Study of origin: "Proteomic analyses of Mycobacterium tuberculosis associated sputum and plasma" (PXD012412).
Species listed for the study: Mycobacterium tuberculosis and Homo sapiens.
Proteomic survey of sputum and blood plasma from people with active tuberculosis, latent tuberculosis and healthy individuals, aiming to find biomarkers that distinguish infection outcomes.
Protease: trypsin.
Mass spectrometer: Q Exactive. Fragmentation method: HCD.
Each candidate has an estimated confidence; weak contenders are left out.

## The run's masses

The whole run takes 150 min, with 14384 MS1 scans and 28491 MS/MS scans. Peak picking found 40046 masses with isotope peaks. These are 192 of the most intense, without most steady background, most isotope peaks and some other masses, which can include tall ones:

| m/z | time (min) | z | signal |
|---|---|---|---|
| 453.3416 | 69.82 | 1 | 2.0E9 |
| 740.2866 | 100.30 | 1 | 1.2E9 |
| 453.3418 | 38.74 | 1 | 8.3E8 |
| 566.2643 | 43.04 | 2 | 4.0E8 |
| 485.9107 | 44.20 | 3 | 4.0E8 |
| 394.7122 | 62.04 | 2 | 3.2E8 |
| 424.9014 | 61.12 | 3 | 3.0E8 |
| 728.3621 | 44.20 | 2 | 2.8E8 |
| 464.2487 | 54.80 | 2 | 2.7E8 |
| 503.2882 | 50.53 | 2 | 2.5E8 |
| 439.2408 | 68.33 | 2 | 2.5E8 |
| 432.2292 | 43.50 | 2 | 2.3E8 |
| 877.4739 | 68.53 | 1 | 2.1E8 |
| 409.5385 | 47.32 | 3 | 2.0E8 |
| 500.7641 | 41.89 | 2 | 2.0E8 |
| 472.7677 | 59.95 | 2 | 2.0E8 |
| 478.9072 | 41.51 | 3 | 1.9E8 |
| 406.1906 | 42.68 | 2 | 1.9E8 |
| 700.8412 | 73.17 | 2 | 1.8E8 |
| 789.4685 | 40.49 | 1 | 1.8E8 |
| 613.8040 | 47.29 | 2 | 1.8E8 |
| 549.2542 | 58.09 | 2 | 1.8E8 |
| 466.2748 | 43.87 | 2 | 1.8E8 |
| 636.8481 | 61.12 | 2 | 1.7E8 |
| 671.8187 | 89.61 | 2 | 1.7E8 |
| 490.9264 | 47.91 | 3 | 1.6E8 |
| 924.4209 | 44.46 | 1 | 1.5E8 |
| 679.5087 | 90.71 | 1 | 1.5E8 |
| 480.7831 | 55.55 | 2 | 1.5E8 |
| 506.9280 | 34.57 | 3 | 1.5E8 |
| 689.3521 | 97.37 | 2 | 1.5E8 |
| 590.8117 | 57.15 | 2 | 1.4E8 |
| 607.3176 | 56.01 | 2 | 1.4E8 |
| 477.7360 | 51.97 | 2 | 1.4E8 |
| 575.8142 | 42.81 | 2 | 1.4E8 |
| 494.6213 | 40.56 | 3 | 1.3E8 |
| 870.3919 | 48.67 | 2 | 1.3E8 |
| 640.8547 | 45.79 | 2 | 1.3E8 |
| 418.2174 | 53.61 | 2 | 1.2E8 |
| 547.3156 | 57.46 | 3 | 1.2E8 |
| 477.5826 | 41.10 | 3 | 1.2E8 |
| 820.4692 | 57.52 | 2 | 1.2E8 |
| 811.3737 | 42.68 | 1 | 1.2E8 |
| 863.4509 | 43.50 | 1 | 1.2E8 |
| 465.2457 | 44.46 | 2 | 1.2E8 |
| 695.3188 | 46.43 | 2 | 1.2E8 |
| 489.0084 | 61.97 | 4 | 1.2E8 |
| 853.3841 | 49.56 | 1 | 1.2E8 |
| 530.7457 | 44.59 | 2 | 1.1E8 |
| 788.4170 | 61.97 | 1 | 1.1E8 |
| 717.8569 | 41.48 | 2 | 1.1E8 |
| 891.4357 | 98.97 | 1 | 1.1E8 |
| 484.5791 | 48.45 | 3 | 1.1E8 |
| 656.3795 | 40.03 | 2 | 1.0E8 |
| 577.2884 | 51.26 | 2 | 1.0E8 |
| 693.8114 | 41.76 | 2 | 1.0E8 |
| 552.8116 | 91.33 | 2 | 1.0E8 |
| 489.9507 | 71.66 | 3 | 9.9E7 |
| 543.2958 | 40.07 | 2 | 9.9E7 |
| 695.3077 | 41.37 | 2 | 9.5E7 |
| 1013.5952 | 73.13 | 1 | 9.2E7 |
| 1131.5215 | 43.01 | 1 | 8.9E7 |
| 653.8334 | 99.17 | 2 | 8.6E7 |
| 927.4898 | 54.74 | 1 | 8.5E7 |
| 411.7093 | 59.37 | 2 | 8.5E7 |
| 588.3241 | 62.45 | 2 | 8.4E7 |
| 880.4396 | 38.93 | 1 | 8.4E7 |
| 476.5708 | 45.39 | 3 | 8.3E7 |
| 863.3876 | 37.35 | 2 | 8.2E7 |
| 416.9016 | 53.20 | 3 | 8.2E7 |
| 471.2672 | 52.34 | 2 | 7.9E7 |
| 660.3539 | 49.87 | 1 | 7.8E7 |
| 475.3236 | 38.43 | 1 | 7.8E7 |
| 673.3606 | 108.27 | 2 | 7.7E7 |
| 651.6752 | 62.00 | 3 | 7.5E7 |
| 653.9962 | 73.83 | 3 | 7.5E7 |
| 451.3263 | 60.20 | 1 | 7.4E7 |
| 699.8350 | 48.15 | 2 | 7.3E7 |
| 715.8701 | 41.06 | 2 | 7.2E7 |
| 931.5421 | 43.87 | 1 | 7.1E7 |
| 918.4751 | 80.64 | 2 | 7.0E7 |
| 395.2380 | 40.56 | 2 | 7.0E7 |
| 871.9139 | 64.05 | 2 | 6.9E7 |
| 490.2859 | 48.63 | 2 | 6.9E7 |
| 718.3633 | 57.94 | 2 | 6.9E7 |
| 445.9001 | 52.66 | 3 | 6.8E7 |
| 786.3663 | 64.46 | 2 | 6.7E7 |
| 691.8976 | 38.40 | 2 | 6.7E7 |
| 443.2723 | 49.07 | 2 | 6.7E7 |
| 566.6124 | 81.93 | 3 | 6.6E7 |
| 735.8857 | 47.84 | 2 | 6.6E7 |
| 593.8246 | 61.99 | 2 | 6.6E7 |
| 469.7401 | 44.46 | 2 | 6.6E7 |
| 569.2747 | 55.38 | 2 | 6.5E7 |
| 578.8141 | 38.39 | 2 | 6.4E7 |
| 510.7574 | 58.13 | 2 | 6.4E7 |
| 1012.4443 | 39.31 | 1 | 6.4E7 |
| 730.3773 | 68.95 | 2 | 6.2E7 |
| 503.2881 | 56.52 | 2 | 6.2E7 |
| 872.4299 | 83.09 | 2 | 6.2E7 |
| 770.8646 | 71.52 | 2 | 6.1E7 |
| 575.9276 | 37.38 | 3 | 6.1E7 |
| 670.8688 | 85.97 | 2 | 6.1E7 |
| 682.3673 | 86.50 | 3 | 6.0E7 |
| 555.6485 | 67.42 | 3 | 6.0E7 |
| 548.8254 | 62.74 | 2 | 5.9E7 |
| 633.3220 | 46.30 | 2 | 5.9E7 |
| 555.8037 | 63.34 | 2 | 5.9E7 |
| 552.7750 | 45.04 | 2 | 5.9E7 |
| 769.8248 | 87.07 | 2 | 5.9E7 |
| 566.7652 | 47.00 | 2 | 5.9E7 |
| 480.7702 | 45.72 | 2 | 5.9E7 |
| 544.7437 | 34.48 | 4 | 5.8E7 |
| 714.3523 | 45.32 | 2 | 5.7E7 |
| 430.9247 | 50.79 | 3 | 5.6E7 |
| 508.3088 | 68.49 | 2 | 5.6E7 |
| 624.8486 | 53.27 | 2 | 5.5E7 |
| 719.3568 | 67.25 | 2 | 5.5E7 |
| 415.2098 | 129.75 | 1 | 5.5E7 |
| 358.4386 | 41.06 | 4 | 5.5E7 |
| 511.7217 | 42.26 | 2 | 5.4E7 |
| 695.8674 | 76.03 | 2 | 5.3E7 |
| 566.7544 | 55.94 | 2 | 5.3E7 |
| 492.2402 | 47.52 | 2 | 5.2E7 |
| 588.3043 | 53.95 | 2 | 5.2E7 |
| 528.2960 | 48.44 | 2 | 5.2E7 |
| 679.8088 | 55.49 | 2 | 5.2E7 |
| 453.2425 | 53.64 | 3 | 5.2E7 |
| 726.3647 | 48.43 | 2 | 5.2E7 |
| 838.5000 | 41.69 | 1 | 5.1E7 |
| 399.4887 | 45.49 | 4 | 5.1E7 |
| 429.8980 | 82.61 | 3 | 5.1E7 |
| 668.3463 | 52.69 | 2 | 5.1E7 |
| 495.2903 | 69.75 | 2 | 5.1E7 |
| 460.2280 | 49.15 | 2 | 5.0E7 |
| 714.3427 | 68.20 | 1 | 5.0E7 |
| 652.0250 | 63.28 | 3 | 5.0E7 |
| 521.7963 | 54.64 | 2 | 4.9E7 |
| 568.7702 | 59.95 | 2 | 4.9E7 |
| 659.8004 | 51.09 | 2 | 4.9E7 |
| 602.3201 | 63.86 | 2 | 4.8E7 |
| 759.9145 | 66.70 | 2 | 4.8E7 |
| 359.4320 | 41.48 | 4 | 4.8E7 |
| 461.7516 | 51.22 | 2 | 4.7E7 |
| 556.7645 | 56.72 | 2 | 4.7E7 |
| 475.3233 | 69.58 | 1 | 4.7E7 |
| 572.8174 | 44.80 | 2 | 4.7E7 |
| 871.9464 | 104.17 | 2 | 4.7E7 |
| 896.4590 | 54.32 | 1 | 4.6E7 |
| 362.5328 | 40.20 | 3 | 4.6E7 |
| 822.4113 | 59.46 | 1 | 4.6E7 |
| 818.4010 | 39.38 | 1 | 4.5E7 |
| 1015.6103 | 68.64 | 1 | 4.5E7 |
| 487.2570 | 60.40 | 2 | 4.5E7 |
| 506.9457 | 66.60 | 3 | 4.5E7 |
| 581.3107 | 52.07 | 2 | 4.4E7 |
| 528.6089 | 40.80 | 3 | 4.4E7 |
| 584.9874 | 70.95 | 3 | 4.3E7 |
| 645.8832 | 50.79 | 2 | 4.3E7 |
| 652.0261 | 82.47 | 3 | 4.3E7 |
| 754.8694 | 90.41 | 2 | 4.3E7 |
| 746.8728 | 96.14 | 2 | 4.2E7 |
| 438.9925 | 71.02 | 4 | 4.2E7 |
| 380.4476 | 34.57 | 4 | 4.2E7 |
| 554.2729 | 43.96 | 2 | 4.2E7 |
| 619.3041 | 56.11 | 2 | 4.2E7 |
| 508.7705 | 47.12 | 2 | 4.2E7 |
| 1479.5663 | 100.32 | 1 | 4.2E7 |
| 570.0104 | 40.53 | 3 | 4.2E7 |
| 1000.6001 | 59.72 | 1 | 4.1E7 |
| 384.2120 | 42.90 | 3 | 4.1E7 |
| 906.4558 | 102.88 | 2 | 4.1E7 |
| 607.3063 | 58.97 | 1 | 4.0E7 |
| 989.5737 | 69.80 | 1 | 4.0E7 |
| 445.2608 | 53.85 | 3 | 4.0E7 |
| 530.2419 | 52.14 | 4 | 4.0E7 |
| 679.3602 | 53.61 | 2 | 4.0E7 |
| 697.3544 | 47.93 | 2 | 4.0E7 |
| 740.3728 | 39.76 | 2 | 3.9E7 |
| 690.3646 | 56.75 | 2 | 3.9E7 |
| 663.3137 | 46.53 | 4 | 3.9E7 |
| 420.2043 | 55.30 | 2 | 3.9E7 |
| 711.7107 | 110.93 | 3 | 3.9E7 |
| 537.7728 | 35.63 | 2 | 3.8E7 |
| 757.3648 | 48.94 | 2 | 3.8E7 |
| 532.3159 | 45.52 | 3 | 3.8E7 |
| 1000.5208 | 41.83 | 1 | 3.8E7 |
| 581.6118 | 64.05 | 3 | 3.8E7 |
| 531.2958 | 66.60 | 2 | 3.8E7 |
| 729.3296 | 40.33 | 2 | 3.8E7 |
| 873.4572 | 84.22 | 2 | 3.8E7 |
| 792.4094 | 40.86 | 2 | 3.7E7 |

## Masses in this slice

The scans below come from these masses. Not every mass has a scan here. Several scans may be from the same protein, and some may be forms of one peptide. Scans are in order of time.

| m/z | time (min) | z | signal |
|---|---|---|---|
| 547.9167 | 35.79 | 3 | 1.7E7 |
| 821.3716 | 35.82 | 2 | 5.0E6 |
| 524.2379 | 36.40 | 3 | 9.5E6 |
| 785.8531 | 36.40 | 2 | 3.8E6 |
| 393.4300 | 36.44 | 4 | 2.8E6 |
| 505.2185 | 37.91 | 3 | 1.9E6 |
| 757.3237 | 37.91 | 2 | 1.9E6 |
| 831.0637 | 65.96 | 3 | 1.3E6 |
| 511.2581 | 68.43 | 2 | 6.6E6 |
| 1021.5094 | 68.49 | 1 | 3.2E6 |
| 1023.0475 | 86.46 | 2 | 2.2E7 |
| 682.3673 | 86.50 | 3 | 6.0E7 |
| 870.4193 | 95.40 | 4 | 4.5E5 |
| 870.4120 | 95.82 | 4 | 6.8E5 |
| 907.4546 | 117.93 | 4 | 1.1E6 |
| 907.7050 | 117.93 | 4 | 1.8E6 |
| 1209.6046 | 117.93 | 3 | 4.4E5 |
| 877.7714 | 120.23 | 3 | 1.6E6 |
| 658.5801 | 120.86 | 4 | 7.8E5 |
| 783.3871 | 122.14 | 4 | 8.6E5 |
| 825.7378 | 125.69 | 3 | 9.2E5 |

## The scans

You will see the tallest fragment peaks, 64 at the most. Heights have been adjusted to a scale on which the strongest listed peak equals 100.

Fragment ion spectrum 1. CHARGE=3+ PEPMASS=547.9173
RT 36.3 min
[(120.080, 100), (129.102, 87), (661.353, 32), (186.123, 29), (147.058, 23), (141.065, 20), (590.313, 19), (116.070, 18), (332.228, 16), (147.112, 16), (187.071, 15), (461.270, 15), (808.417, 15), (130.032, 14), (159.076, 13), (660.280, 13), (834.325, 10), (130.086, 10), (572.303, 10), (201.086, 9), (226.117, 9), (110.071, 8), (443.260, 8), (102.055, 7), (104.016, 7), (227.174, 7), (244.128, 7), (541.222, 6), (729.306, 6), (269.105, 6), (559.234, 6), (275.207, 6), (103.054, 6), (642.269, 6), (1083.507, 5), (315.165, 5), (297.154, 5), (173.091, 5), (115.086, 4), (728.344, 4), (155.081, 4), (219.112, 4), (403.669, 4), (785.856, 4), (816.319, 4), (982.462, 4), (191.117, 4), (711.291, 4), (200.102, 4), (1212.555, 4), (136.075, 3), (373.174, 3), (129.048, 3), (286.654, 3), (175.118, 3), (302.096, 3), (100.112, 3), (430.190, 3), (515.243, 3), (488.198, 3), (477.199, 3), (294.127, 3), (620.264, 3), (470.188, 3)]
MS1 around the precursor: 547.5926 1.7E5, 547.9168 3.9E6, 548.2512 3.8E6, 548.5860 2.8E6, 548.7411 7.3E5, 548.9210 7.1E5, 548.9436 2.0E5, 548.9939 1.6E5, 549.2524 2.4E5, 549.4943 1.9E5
Matches:
1. ADDKETC[+71.0371]FAEEGKK, probability 0.90
Ions assigned: 102.055 -> imm. E | 120.080 -> imm. F | 129.102 -> y1-18 | 130.086 -> y1-17 | 147.112 -> y1 | 159.076 -> a2 | 173.091 -> internal AE-28 | 186.123 -> internal GK | 187.071 -> b2 | 191.117 -> internal FA-28 | 201.086 -> internal AE | 219.112 -> internal FA | 244.128 -> internal DK | 275.207 -> y2 | 286.654 -> y5-18^2+ | 297.154 -> internal EGK-18 | 302.096 -> b3 | 315.165 -> internal EGK | 332.228 -> y3 | 430.190 -> b4 | 443.260 -> y4-18 | 461.270 -> y4 | 477.199 -> internal FAEE | 488.198 -> internal DDKE | 541.222 -> b5-18 | 559.234 -> b5 | 572.303 -> y5-18 | 590.313 -> y5 | 642.269 -> b6-18 | 660.280 -> b6 | 661.353 -> y6 | 728.344 -> y12^2+ | 785.856 -> y13^2+ | 808.417 -> y7 | 816.319 -> b7-18 | 834.325 -> b7 | 982.462 -> y8 | 1083.507 -> y9 | 1212.555 -> y10

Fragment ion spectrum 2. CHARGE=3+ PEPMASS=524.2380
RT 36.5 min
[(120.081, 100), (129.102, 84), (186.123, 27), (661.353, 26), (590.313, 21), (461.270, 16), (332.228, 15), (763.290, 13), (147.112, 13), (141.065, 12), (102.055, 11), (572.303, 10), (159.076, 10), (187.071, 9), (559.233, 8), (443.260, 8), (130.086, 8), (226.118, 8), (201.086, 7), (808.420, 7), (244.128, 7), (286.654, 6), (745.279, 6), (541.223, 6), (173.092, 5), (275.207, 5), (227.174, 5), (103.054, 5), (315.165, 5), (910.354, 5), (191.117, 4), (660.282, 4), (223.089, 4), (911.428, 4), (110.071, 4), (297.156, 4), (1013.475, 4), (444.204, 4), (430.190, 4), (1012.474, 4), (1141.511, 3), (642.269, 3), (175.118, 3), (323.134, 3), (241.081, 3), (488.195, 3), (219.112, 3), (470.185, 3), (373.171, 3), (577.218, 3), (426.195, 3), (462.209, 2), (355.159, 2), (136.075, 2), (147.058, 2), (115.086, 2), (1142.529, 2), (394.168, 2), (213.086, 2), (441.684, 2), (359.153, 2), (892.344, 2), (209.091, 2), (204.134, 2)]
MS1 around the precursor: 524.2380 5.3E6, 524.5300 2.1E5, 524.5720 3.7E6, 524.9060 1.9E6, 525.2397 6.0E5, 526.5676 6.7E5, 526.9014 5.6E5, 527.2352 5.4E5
Against scan 1, the neutral mass is about 71.04 Da lighter. The peaks in common include scan 1's b6, y1, y2, y3, y4, y5, y6 and y7. Shifted by that mass: scan 1's b7 to 763.290, y8 to 911.428, y9 to 1012.474, y10 to 1141.511.
Matches:
1. ADDKETCFAEEGKK, probability 0.98
Ions assigned: 102.055 -> imm. E | 120.081 -> imm. F | 129.102 -> y1-18 | 130.086 -> y1-17 | 147.112 -> y1 | 159.076 -> a2 | 173.092 -> internal AE-28 | 186.123 -> internal GK | 187.071 -> b2 | 191.117 -> internal FA-28 | 201.086 -> internal AE | 219.112 -> internal FA | 244.128 -> internal DK | 275.207 -> y2 | 286.654 -> y5-18^2+ | 297.156 -> internal EGK-18 | 315.165 -> internal EGK | 332.228 -> y3 | 355.159 -> internal DKE-18 | 359.153 -> internal DDK | 373.171 -> internal DKE | 430.190 -> b4 | 443.260 -> y4-18 | 444.204 -> internal EEGK | 461.270 -> y4 | 488.195 -> internal DDKE | 541.223 -> b5-18 | 559.233 -> b5 | 572.303 -> y5-18 | 590.313 -> y5 | 642.269 -> b6-18 | 660.282 -> b6 | 661.353 -> y6 | 745.279 -> b7-18 | 763.290 -> b7 | 808.420 -> y7 | 892.344 -> b8-18 | 910.354 -> b8 | 911.428 -> y8 | 1012.474 -> y9 | 1013.475 -> y9 iso1 | 1141.511 -> y10

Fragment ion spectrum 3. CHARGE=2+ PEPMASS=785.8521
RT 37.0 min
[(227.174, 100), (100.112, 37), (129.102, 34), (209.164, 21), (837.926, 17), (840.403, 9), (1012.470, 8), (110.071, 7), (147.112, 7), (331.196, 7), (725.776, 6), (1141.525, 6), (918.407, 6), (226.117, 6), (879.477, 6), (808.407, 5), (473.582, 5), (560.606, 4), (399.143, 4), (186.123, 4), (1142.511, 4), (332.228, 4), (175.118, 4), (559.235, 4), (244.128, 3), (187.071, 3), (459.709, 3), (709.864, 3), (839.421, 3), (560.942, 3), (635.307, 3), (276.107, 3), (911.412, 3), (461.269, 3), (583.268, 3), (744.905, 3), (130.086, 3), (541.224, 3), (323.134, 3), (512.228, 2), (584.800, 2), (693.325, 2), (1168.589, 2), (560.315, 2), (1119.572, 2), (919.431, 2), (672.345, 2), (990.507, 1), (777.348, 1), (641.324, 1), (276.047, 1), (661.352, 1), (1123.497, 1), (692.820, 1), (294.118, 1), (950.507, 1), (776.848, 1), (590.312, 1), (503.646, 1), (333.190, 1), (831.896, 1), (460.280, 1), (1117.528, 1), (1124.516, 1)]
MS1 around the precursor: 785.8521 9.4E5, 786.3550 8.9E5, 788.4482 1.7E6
The same neutral mass as scan 2, at another charge and at about the same time. Shared peaks include scan 2's y1, y3, y4, y5, y6, y7, y9 and y10.
Matches:
1. ADDKETCFAEEGKK, probability 0.90
Ions assigned: 129.102 -> y1-18 | 130.086 -> y1-17 | 147.112 -> y1 | 187.071 -> b2 | 332.228 -> y3 | 461.269 -> y4 | 541.224 -> b5-18 | 559.235 -> b5 | 590.312 -> y5 | 635.307 -> y11^2+ | 661.352 -> y6 | 692.820 -> y12^2+ | 776.848 -> prec-18^2+ | 777.348 -> prec-17^2+ | 808.407 -> y7 | 1012.470 -> y9 | 1123.497 -> y10-18 | 1141.525 -> y10

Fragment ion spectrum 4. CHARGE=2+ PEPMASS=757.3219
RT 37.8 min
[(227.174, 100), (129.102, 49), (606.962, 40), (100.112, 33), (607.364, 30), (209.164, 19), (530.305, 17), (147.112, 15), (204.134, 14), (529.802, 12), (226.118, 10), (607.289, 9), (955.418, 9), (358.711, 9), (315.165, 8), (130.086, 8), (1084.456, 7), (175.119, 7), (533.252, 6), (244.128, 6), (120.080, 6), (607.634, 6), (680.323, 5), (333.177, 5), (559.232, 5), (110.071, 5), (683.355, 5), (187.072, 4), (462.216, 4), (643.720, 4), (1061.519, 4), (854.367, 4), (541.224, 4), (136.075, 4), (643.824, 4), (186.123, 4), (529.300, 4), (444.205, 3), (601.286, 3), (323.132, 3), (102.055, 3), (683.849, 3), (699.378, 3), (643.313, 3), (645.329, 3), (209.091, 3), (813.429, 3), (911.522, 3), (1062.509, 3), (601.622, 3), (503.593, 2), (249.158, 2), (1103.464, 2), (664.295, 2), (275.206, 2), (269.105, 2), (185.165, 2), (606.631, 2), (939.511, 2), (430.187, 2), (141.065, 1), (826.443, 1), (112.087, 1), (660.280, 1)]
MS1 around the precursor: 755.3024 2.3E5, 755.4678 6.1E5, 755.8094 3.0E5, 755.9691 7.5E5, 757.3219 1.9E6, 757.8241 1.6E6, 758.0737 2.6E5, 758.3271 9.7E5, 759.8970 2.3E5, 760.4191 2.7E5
Compared with scan 1, the neutral mass is about 128.10 Da lighter. Shared peaks include that scan's b2, b4, b5, b6 and y1. Moved by the same mass: that scan's y3 to 204.134 (y2 here), y4 to 333.177 (y3 here), y5 to 462.216 (y4 here), y6 to 533.252 (y5 here), y7 to 680.323 (y6 here).
Matches:
1. ADDKETC[+71.0371]FAEEGK, probability 0.90
Ions assigned: 102.055 -> imm. E | 120.080 -> imm. F | 129.102 -> y1-18 | 130.086 -> y1-17 | 147.112 -> y1 | 186.123 -> y2-18 | 187.072 -> b2 | 204.134 -> y2 | 315.165 -> y3-18 | 333.177 -> y3 | 430.187 -> b4 | 444.205 -> y4-18 | 462.216 -> y4 | 533.252 -> y5 | 541.224 -> b5-18 | 559.232 -> b5 | 660.280 -> b6 | 664.295 -> y11^2+ | 680.323 -> y6 | 854.367 -> y7 | 955.418 -> y8 | 1084.456 -> y9

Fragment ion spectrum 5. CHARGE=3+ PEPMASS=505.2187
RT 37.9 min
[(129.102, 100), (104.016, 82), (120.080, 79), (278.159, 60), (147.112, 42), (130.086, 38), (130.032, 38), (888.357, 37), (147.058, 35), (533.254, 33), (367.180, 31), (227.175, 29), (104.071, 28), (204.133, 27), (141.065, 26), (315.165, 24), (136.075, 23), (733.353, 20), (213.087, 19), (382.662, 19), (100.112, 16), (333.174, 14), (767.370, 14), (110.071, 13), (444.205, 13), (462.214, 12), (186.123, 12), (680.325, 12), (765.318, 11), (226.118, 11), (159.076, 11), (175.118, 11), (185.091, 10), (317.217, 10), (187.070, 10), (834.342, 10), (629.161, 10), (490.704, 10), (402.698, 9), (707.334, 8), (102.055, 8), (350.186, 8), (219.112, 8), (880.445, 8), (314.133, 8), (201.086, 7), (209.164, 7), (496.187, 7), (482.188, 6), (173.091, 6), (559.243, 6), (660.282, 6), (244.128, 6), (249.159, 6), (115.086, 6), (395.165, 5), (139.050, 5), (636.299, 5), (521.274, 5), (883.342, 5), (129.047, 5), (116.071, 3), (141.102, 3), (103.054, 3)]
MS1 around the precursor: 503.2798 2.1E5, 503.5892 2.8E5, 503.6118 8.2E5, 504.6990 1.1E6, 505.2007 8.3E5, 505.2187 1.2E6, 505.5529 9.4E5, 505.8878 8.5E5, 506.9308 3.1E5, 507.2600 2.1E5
Same neutral mass as scan 4, in a different charge state and at about the same time. The peaks in common include that scan's b5, b6, y1, y2, y3, y4, y5 and y6.
Matches:
1. ADDKETC[+71.0371]FAEEGK, probability 0.90
Ions assigned: 102.055 -> imm. E | 120.080 -> imm. F | 129.102 -> y1-18 | 130.086 -> y1-17 | 147.112 -> y1 | 159.076 -> a2 | 186.123 -> y2-18 | 187.070 -> b2 | 204.133 -> y2 | 315.165 -> y3-18 | 333.174 -> y3 | 444.205 -> y4-18 | 462.214 -> y4 | 482.188 -> b8-18^2+ | 533.254 -> y5 | 559.243 -> b5 | 660.282 -> b6 | 680.325 -> y6 | 834.342 -> b7

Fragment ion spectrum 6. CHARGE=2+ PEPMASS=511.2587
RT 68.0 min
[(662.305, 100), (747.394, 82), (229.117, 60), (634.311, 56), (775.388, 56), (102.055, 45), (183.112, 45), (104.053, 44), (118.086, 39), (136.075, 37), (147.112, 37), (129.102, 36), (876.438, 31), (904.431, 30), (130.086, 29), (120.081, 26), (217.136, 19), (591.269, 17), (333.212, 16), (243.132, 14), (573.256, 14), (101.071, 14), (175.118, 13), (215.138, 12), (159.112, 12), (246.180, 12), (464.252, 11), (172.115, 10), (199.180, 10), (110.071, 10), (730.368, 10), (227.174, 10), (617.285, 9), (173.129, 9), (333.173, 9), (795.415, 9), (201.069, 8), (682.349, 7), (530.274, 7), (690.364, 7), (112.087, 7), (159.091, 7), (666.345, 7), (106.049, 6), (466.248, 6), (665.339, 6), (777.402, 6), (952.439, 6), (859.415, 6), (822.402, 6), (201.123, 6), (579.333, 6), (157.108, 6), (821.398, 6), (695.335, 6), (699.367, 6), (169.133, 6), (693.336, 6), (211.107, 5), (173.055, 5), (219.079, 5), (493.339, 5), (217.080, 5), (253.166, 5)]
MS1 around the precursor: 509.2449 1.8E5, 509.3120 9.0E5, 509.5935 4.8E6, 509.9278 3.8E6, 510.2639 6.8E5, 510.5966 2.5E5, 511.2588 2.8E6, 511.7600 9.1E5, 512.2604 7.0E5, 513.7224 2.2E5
Matches:
1. RPCFSALEV, probability 0.99
Ions assigned: 102.055 -> imm. E | 112.087 -> imm. R-17 | 118.086 -> y1 | 120.081 -> imm. F | 229.117 -> y2-18 | 573.256 -> b5-18 | 591.269 -> b5 | 634.311 -> a6 | 662.305 -> b6 | 747.394 -> a7 | 775.388 -> b7 | 876.438 -> a8 | 904.431 -> b8

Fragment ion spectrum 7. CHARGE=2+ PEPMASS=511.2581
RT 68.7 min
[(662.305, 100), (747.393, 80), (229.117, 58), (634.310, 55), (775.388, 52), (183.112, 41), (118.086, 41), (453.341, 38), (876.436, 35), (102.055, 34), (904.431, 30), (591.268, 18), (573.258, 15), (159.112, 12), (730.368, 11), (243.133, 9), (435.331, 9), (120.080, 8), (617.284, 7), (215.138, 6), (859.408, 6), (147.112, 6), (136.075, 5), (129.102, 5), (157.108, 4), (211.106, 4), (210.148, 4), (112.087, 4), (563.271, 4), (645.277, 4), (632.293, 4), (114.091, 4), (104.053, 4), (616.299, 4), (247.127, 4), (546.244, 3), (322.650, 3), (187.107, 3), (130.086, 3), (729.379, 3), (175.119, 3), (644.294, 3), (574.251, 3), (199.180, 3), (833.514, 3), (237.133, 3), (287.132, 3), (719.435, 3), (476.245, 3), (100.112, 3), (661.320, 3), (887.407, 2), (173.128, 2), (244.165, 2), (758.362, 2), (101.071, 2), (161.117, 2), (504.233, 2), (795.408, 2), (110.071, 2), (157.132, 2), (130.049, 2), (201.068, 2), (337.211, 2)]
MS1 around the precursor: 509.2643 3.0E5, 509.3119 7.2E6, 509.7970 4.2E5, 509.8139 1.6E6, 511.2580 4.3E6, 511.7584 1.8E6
The same precursor as scan 6. The peaks in common include scan 6's b5, b6, b7, b8 and y1.
Matches:
1. RPCFSALEV, probability 0.99
Ions assigned: 102.055 -> imm. E | 112.087 -> imm. R-17 | 118.086 -> y1 | 120.080 -> imm. F | 201.068 -> internal PC | 215.138 -> internal LE-28 | 229.117 -> y2-18 | 237.133 -> b2-17 | 243.133 -> internal LE | 247.127 -> y2 | 287.132 -> b5-18^2+ | 322.650 -> b6-18^2+ | 476.245 -> a4 | 504.233 -> b4 | 563.271 -> a5 | 573.258 -> b5-18 | 591.268 -> b5 | 634.310 -> a6 | 644.294 -> b6-18 | 645.277 -> b6-17 | 662.305 -> b6 | 747.393 -> a7 | 758.362 -> b7-17 | 775.388 -> b7 | 876.436 -> a8 | 887.407 -> b8-17 | 904.431 -> b8

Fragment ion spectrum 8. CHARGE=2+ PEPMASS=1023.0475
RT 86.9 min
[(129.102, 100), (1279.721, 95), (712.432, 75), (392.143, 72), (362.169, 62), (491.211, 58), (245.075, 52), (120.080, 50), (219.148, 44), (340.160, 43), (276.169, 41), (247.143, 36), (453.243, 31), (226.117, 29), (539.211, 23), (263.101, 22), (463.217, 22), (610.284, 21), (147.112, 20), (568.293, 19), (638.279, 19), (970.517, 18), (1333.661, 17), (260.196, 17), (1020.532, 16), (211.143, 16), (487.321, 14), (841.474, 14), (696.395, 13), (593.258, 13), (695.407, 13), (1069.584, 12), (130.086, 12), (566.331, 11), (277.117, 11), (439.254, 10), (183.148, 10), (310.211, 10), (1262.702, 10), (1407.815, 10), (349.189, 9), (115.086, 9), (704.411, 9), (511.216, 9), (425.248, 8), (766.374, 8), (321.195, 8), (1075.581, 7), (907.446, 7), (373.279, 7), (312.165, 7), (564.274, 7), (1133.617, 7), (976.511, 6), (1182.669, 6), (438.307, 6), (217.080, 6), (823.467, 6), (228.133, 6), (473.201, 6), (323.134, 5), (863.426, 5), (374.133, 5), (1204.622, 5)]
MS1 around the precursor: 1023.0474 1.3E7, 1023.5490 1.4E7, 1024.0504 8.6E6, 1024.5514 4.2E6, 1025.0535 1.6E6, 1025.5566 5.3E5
Matches:
1. VFDEFKPLVEEPQNLIK, probability 0.99
Ions assigned: 120.080 -> imm. F | 129.102 -> y1-18 | 130.086 -> y1-17 | 147.112 -> y1 | 183.148 -> internal PL-28 | 211.143 -> internal PL | 217.080 -> internal DE-28 | 219.148 -> a2 | 226.117 -> internal PQ | 228.133 -> internal NL | 245.075 -> internal DE | 247.143 -> b2 | 260.196 -> y2 | 263.101 -> internal FD | 276.169 -> internal FK | 277.117 -> internal EF | 310.211 -> internal PLV | 340.160 -> internal PQN | 362.169 -> b3 | 373.279 -> y3 | 374.133 -> internal FDE-18 | 392.143 -> internal FDE | 438.307 -> internal KPLV | 439.254 -> internal PLVE | 453.243 -> internal PQNL | 463.217 -> a4 | 473.201 -> b4-18 | 487.321 -> y4 | 491.211 -> b4 | 539.211 -> internal FDEF | 566.331 -> internal PQNLI | 568.293 -> internal PLVEE | 610.284 -> a5 | 638.279 -> b5 | 695.407 -> y6-17 | 704.411 -> y12^2+ | 712.432 -> y6 | 766.374 -> b6 | 823.467 -> y7-18 | 841.474 -> y7 | 863.426 -> b7 | 970.517 -> y8 | 976.511 -> b8 | 1069.584 -> y9 | 1075.581 -> b9 | 1182.669 -> y10 | 1204.622 -> b10 | 1262.702 -> y11-17 | 1279.721 -> y11 | 1333.661 -> b11 | 1407.815 -> y12

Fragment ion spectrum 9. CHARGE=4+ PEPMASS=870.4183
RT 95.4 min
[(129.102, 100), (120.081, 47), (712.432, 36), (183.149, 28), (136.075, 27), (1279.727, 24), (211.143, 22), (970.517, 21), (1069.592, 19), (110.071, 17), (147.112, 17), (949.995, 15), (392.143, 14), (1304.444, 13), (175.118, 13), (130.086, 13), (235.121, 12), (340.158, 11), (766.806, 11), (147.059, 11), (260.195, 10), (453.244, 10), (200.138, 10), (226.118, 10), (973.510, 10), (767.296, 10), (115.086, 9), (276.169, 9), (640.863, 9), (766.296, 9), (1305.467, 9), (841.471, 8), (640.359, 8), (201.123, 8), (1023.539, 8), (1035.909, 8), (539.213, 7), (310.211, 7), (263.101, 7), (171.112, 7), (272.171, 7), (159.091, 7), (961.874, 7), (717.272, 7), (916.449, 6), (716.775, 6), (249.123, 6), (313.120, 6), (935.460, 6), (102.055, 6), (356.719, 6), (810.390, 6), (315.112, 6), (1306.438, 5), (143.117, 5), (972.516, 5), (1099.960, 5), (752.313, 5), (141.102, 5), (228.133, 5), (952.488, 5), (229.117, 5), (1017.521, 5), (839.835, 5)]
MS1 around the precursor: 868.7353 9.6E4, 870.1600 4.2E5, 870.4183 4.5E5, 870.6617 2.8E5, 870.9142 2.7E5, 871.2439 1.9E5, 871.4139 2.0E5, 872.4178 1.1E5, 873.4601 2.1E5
Matches:
1. CCAAADPHEC[+71.0371]YAKVFDEFKPLVEEPQNLIK, probability 0.30
Ions assigned: 102.055 -> imm. E | 110.071 -> imm. H | 120.081 -> imm. F | 129.102 -> y1-18 | 130.086 -> y1-17 | 136.075 -> imm. Y | 147.112 -> y1 | 260.195 -> y2 | 310.211 -> internal PLV | 340.158 -> internal PQN | 356.719 -> y6^2+ | 392.143 -> internal FDE | 453.244 -> internal PQNL | 539.213 -> internal FDEF | 640.359 -> y11^2+ | 640.863 -> y11^2+ iso1 | 712.432 -> y6 | 841.471 -> y7 | 970.517 -> y8 | 973.510 -> y16^2+ | 1069.592 -> y9 | 1279.727 -> y11

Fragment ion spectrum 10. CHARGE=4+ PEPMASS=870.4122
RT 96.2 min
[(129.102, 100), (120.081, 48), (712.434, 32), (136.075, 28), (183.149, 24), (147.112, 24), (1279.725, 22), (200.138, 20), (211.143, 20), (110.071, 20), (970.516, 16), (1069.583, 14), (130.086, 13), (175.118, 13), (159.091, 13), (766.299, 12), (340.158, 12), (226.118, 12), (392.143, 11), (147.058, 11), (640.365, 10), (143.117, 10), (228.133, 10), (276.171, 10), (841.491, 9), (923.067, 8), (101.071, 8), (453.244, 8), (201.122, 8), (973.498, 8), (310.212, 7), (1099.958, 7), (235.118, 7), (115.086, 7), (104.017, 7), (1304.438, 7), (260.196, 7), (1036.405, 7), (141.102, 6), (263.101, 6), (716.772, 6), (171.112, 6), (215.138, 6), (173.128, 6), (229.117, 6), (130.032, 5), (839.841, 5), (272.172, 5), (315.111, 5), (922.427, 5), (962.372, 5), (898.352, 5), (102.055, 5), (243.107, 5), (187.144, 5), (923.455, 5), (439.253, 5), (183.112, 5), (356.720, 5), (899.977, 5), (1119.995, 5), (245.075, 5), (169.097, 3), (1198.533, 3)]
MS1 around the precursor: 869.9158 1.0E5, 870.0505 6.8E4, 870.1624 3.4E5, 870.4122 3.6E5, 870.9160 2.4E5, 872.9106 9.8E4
Matches:
1. CCAAADPHEC[+71.0371]YAKVFDEFKPLVEEPQNLIK, probability 0.30
Ions assigned: 101.071 -> imm. Q | 102.055 -> imm. E | 110.071 -> imm. H | 120.081 -> imm. F | 129.102 -> y1-18 | 130.086 -> y1-17 | 136.075 -> imm. Y | 147.112 -> y1 | 187.144 -> y3^2+ | 260.196 -> y2 | 310.212 -> internal PLV | 340.158 -> internal PQN | 356.720 -> y6^2+ | 392.143 -> internal FDE | 439.253 -> internal PLVE | 453.244 -> internal PQNL | 640.365 -> y11^2+ | 712.434 -> y6 | 898.352 -> b16^2+ | 899.977 -> y15^2+ | 923.067 -> b24^3+ | 970.516 -> y8 | 1036.405 -> b18^2+ | 1069.583 -> y9 | 1279.725 -> y11

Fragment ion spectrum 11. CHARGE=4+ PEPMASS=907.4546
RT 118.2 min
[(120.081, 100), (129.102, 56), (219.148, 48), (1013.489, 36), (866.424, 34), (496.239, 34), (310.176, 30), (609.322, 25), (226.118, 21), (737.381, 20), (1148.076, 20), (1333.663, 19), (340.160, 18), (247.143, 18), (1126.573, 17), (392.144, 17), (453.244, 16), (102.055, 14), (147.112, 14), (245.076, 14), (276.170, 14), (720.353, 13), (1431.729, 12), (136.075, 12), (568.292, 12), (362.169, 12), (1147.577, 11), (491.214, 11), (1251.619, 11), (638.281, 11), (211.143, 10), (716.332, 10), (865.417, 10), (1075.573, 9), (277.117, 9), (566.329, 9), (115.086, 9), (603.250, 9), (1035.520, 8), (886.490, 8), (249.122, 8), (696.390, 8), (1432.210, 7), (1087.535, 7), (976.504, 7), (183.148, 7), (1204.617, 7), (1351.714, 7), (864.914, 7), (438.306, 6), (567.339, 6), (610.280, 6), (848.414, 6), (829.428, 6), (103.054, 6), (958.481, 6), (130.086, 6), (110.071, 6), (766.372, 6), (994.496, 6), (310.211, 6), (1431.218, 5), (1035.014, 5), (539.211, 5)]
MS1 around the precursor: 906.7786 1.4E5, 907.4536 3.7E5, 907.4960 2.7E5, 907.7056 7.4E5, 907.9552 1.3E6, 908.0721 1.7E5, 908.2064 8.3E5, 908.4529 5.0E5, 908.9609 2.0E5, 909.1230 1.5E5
Against scan 8, the neutral mass is about 1581.71 Da heavier. The peaks in common include that scan's b4, b5, b6, b8, b9, b10, b11 and y1.
Matches:
1. VFDEFKPLVEEPQNLIKQNCELFEQLGEYK, probability 0.99
Ions assigned: 102.055 -> imm. E | 120.081 -> imm. F | 129.102 -> y1-18 | 130.086 -> y1-17 | 136.075 -> imm. Y | 147.112 -> y1 | 183.148 -> internal PL-28 | 211.143 -> internal PL | 219.148 -> a2 | 226.118 -> internal PQ | 245.076 -> internal DE | 247.143 -> b2 | 249.122 -> internal EF-28 | 276.170 -> internal FK | 277.117 -> internal EF | 310.176 -> y2 | 310.211 -> internal PLV | 340.160 -> internal PQN | 362.169 -> b3 | 392.144 -> internal FDE | 438.306 -> internal KPLV | 453.244 -> internal PQNL | 491.214 -> b4 | 496.239 -> y4 | 539.211 -> internal FDEF | 566.329 -> internal PQNLI | 568.292 -> internal PLVEE | 609.322 -> y5 | 610.280 -> a5 | 638.281 -> b5 | 720.353 -> y6-17 | 737.381 -> y6 | 766.372 -> b6 | 848.414 -> y7-18 | 864.914 -> y14^2+ | 865.417 -> y14^2+ iso1 | 866.424 -> y7 | 976.504 -> b8 | 1013.489 -> y8 | 1035.014 -> y17^2+ | 1035.520 -> y17^2+ iso1 | 1075.573 -> b9 | 1126.573 -> y9 | 1147.577 -> y19^2+ | 1148.076 -> y19^2+ iso1 | 1204.617 -> b10 | 1333.663 -> b11 | 1431.218 -> y24^2+ | 1431.729 -> y24^2+ iso1

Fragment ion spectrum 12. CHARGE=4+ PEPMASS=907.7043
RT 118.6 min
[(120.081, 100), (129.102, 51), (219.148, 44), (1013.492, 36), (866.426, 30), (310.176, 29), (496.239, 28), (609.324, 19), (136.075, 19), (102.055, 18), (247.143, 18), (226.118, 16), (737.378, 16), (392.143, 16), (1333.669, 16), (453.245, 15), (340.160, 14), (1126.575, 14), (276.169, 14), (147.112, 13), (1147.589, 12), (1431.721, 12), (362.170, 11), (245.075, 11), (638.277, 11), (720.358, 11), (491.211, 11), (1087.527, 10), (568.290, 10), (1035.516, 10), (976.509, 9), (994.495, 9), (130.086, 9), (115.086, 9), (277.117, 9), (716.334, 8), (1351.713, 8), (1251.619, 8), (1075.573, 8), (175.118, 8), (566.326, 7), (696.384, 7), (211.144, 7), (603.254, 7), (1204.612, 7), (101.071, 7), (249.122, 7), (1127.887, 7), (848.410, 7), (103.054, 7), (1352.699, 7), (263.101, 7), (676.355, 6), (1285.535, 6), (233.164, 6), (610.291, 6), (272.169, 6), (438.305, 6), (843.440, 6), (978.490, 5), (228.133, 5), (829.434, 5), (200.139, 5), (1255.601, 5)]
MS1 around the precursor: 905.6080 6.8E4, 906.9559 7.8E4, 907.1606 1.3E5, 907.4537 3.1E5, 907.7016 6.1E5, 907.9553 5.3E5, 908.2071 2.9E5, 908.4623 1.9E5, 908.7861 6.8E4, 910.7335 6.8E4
Matches:
1. VFDEFKPLVEEPQNLIKQN[+0.9840]CELFEQLGEYK, probability 0.40
2. VFDEFKPLVEEPQNLIKQNCELFEQLGEYK picked at isotope +1, probability 0.35
3. VFDEFKPLVEEPQNLIKQ[+0.9840]NCELFEQLGEYK, probability 0.20
4. VFDEFKPLVEEPQN[+0.9840]LIKQNCELFEQLGEYK, probability 0.05
Ions assigned for the leading candidate: 101.071 -> imm. Q | 102.055 -> imm. E | 120.081 -> imm. F | 129.102 -> y1-18 | 130.086 -> y1-17 | 136.075 -> imm. Y | 147.112 -> y1 | 200.139 -> internal NL-28 | 211.144 -> internal PL | 219.148 -> a2 | 226.118 -> internal PQ | 228.133 -> internal NL | 245.075 -> internal DE | 247.143 -> b2 | 249.122 -> internal EF-28 | 263.101 -> internal FD | 276.169 -> internal FK | 277.117 -> internal EF | 310.176 -> y2 | 340.160 -> internal PQN | 362.170 -> b3 | 392.143 -> internal FDE | 438.305 -> internal KPLV | 453.245 -> internal PQNL | 491.211 -> b4 | 496.239 -> y4 | 566.326 -> internal PQNLI | 609.324 -> y5 | 638.277 -> b5 | 676.355 -> b17^3+ | 720.358 -> y6-17 | 737.378 -> y6 | 848.410 -> y7-18 | 866.426 -> y7 | 976.509 -> b8 | 978.490 -> y16^2+ | 1013.492 -> y8 | 1035.516 -> y17^2+ | 1075.573 -> b9 | 1126.575 -> y9 | 1127.887 -> y28^3+ | 1204.612 -> b10 | 1251.619 -> b21^2+ | 1255.601 -> y10 | 1333.669 -> b11 | 1431.721 -> y24^2+

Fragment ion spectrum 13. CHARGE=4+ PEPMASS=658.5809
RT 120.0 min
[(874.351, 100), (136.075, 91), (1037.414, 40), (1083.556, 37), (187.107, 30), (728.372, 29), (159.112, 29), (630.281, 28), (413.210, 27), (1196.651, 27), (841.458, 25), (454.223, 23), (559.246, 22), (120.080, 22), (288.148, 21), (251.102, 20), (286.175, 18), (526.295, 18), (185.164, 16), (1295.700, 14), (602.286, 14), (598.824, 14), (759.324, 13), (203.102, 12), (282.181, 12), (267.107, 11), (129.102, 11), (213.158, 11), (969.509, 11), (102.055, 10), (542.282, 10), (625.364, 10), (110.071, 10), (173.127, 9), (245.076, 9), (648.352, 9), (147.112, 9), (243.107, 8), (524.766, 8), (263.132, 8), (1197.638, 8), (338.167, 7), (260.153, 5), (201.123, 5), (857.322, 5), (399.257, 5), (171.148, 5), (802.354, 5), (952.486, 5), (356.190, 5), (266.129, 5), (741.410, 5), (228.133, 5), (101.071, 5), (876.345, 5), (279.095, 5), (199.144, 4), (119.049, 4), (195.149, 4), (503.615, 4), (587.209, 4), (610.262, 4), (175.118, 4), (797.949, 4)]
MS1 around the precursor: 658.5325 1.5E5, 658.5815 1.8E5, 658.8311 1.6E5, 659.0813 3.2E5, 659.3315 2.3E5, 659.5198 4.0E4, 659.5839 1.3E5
Matches:
1. RMPC[+71.0371]AEDYLSVVLNQLCVLHEK, probability 0.75
Ions assigned: 101.071 -> imm. Q | 102.055 -> imm. E | 110.071 -> imm. H | 129.102 -> y1-18 | 136.075 -> imm. Y | 147.112 -> y1 | 159.112 -> internal SV-28 | 171.148 -> internal VV-28 | 173.127 -> internal LS-28 | 185.164 -> internal VL-28 | 187.107 -> internal SV | 199.144 -> internal VV | 201.123 -> internal LS | 213.158 -> internal VL | 228.133 -> internal LN | 243.107 -> internal NQ | 245.076 -> internal ED | 251.102 -> internal DY-28 | 260.153 -> a2 | 267.107 -> internal HE | 279.095 -> internal DY | 286.175 -> internal SVV | 288.148 -> b2 | 356.190 -> internal LNQ | 399.257 -> internal LSVV | 413.210 -> y3 | 526.295 -> y4 | 542.282 -> y9^2+ | 559.246 -> b4 | 587.209 -> internal PC[+71.0371]AED | 598.824 -> y10^2+ | 602.286 -> a5 | 610.262 -> b10-18^2+ | 625.364 -> y5 | 630.281 -> b5 | 648.352 -> y11^2+ | 728.372 -> y6 | 741.410 -> y13^2+ | 759.324 -> b6 | 797.949 -> y14^2+ | 841.458 -> y7 | 857.322 -> b7-17 | 874.351 -> b7 | 969.509 -> y8 | 1037.414 -> b8 | 1083.556 -> y9 | 1196.651 -> y10 | 1295.700 -> y11

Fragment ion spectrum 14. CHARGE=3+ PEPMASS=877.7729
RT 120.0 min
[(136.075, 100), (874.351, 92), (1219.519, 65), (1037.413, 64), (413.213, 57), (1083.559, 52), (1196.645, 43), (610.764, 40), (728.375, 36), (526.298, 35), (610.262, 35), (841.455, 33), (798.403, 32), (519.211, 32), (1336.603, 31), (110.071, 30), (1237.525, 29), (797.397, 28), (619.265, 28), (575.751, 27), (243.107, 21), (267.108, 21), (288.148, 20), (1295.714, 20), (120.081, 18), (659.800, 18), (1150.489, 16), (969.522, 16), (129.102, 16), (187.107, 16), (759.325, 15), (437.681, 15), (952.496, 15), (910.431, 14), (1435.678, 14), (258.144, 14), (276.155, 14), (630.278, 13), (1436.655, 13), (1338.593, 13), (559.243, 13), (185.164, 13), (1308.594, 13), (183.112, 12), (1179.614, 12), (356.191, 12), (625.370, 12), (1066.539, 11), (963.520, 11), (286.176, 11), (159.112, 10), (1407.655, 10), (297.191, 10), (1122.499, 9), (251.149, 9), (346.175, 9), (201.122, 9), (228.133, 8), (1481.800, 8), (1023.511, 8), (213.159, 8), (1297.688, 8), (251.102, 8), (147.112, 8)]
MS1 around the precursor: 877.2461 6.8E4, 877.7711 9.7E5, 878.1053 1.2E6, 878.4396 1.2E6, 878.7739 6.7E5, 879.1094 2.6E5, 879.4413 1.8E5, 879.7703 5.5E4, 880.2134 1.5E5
Matches:
1. RMPC[+71.0371]AEDYLSVVLNQLCVLHEK, probability 0.70
Ions assigned: 110.071 -> imm. H | 129.102 -> y1-18 | 136.075 -> imm. Y | 147.112 -> y1 | 159.112 -> internal SV-28 | 183.112 -> internal LS-18 | 185.164 -> internal VL-28 | 187.107 -> internal SV | 201.122 -> internal LS | 213.159 -> internal VL | 228.133 -> internal LN | 243.107 -> internal NQ | 251.149 -> internal LH | 258.144 -> y2-18 | 267.108 -> internal HE | 276.155 -> y2 | 286.176 -> internal SVV | 288.148 -> b2 | 356.191 -> internal LNQ | 413.213 -> y3 | 437.681 -> b7^2+ | 519.211 -> b8^2+ | 526.298 -> y4 | 559.243 -> b4 | 575.751 -> b9^2+ | 610.262 -> b10-18^2+ | 610.764 -> b10-17^2+ | 619.265 -> b10^2+ | 625.370 -> y5 | 630.278 -> b5 | 659.800 -> b11-18^2+ | 728.375 -> y6 | 759.325 -> b6 | 841.455 -> y7 | 874.351 -> b7 | 952.496 -> y8-17 | 969.522 -> y8 | 1037.413 -> b8 | 1066.539 -> y9-17 | 1083.559 -> y9 | 1122.499 -> a9 | 1150.489 -> b9 | 1179.614 -> y10-17 | 1196.645 -> y10 | 1219.519 -> b10-18 | 1237.525 -> b10 | 1295.714 -> y11 | 1336.603 -> b11 | 1435.678 -> b12 | 1481.800 -> y13

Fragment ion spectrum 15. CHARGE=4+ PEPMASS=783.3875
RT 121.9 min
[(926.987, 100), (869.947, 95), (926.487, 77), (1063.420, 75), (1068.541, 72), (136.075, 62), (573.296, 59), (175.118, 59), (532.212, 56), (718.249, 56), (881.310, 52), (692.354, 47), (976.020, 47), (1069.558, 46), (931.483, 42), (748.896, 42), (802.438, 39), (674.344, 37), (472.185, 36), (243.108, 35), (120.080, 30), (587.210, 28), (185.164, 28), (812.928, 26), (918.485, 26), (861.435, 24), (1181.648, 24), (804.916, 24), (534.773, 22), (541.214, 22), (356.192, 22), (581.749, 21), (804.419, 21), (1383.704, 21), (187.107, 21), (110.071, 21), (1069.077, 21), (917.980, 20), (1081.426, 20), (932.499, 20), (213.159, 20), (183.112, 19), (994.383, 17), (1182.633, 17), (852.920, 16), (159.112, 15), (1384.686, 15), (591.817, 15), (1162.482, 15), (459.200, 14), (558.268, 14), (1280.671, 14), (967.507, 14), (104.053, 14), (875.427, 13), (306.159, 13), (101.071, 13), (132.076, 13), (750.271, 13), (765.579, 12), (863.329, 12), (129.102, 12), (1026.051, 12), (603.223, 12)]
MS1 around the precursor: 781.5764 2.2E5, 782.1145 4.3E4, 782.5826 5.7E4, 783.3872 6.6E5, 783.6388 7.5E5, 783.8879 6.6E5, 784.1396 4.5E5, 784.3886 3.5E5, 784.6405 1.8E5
Matches:
1. MPC[+71.0371]AEDYLSVVLNQLCVLHEKTPVSDR, probability 0.60
Ions assigned: 101.071 -> imm. Q | 104.053 -> imm. M | 110.071 -> imm. H | 136.075 -> imm. Y | 159.112 -> internal SV-28 | 175.118 -> y1 | 185.164 -> internal VL-28 | 187.107 -> internal SV | 213.159 -> internal VL | 243.108 -> internal NQ | 356.192 -> internal LNQ | 459.200 -> internal NQLC | 472.185 -> internal PC[+71.0371]AE | 534.773 -> y9^2+ | 573.296 -> y5 | 587.210 -> internal PC[+71.0371]AED | 603.223 -> b5 | 674.344 -> y6 | 692.354 -> y12^2+ | 718.249 -> b6 | 748.896 -> y13^2+ | 750.271 -> internal PC[+71.0371]AEDY | 802.438 -> y7 | 804.419 -> y14-17^2+ | 804.916 -> y14-17^2+ iso1 | 812.928 -> y14^2+ | 861.435 -> y15-17^2+ | 869.947 -> y15^2+ | 881.310 -> b7 | 917.980 -> y16-17^2+ | 918.485 -> y16-17^2+ iso1 | 926.487 -> y16^2+ | 926.987 -> y16^2+ iso1 | 931.483 -> y8 | 967.507 -> y17-17^2+ | 976.020 -> y17^2+ | 1063.420 -> b9-18 | 1068.541 -> y9 | 1069.077 -> y19^2+ | 1081.426 -> b9 | 1162.482 -> b10-18 | 1383.704 -> y12

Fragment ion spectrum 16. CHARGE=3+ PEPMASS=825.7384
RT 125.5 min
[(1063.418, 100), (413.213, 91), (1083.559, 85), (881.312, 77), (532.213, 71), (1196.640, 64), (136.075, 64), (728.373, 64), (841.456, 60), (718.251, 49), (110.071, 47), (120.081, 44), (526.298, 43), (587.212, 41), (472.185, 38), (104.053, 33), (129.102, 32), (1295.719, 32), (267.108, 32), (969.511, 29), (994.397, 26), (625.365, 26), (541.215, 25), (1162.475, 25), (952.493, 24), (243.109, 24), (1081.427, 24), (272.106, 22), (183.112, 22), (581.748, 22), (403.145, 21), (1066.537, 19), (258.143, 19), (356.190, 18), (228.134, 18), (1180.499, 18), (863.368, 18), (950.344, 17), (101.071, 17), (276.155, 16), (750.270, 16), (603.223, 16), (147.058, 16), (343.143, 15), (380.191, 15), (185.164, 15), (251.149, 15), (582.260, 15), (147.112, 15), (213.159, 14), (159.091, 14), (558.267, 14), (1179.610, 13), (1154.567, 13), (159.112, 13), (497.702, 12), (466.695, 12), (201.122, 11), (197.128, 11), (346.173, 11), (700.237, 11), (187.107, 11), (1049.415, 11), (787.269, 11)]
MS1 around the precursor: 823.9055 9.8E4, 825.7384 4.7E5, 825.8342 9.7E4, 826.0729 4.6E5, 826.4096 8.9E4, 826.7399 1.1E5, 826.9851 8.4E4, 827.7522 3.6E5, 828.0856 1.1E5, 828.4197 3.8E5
Matches:
1. MPC[+71.0371]AEDYLSVVLNQLCVLHEK, probability 0.40
2. PMC[+71.0371]AEDYLSVVLNQLCVLHEK, probability 0.25
Ions assigned for the leading candidate: 101.071 -> imm. Q | 104.053 -> imm. M | 110.071 -> imm. H | 129.102 -> y1-18 | 136.075 -> imm. Y | 147.112 -> y1 | 159.112 -> internal SV-28 | 183.112 -> internal LS-18 | 185.164 -> internal VL-28 | 187.107 -> internal SV | 201.122 -> internal LS | 213.159 -> internal VL | 228.134 -> internal LN | 243.109 -> internal NQ | 251.149 -> internal LH | 258.143 -> y2-18 | 267.108 -> internal HE | 272.106 -> internal PC[+71.0371] | 276.155 -> y2 | 343.143 -> internal PC[+71.0371]A | 356.190 -> internal LNQ | 380.191 -> internal LHE | 403.145 -> b3 | 413.213 -> y3 | 472.185 -> internal PC[+71.0371]AE | 526.298 -> y4 | 587.212 -> internal PC[+71.0371]AED | 603.223 -> b5 | 625.365 -> y5 | 700.237 -> b6-18 | 718.251 -> b6 | 728.373 -> y6 | 750.270 -> internal PC[+71.0371]AEDY | 841.456 -> y7 | 881.312 -> b7 | 952.493 -> y8-17 | 969.511 -> y8 | 994.397 -> b8 | 1063.418 -> b9-18 | 1066.537 -> y9-17 | 1081.427 -> b9 | 1083.559 -> y9 | 1162.475 -> b10-18 | 1179.610 -> y10-17 | 1180.499 -> b10 | 1196.640 -> y10 | 1295.719 -> y11

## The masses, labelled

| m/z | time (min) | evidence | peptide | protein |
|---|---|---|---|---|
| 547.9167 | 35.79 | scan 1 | ADDKETC[+71.0371]FAEEGKK | ALB |
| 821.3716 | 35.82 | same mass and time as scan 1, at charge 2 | ADDKETC[+71.0371]FAEEGKK | ALB |
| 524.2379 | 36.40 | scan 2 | ADDKETCFAEEGKK | ALB |
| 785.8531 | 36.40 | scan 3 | ADDKETCFAEEGKK | ALB |
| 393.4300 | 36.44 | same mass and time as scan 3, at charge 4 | ADDKETCFAEEGKK | ALB |
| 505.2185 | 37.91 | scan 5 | ADDKETC[+71.0371]FAEEGK | ALB |
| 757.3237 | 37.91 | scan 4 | ADDKETC[+71.0371]FAEEGK | ALB |
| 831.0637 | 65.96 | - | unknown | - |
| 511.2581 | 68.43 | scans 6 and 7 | RPCFSALEV | ALB |
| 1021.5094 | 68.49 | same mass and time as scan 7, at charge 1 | RPCFSALEV | ALB |
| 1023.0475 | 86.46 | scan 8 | VFDEFKPLVEEPQNLIK | ALB |
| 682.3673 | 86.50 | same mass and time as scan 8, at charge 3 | VFDEFKPLVEEPQNLIK | ALB |
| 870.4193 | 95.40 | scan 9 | CCAAADPHEC[+71.0371]YAKVFDEFKPLVEEPQNLIK (only a guess) | ALB, if the peptide is right |
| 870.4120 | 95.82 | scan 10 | CCAAADPHEC[+71.0371]YAKVFDEFKPLVEEPQNLIK (only a guess) | ALB, if the peptide is right |
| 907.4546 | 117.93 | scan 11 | VFDEFKPLVEEPQNLIKQNCELFEQLGEYK | ALB |
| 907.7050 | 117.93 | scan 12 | VFDEFKPLVEEPQNLIKQN[+0.9840]CELFEQLGEYK (modification uncertain) | ALB |
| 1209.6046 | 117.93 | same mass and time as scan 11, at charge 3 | VFDEFKPLVEEPQNLIKQNCELFEQLGEYK | ALB |
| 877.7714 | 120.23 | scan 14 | RMPC[+71.0371]AEDYLSVVLNQLCVLHEK (uncertain) | ALB, if the peptide is right |
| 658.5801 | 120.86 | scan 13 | RMPC[+71.0371]AEDYLSVVLNQLCVLHEK (uncertain) | ALB, if the peptide is right |
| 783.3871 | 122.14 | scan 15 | MPC[+71.0371]AEDYLSVVLNQLCVLHEKTPVSDR (uncertain) | ALB, if the peptide is right |
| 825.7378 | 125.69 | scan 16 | MPC[+71.0371]AEDYLSVVLNQLCVLHEK (only a guess) | ALB, if the peptide is right |

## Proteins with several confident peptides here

- Scans 1, 2, 3, 4, 5, 6, 7, 8, 11 and 12: 5 peptides of Albumin (ALB, P02768). These scans cover residues 397-426, 509-517 and 585-598 of its 609 residues. Scans 9, 10, 13, 14, 15 and 16 may belong here too.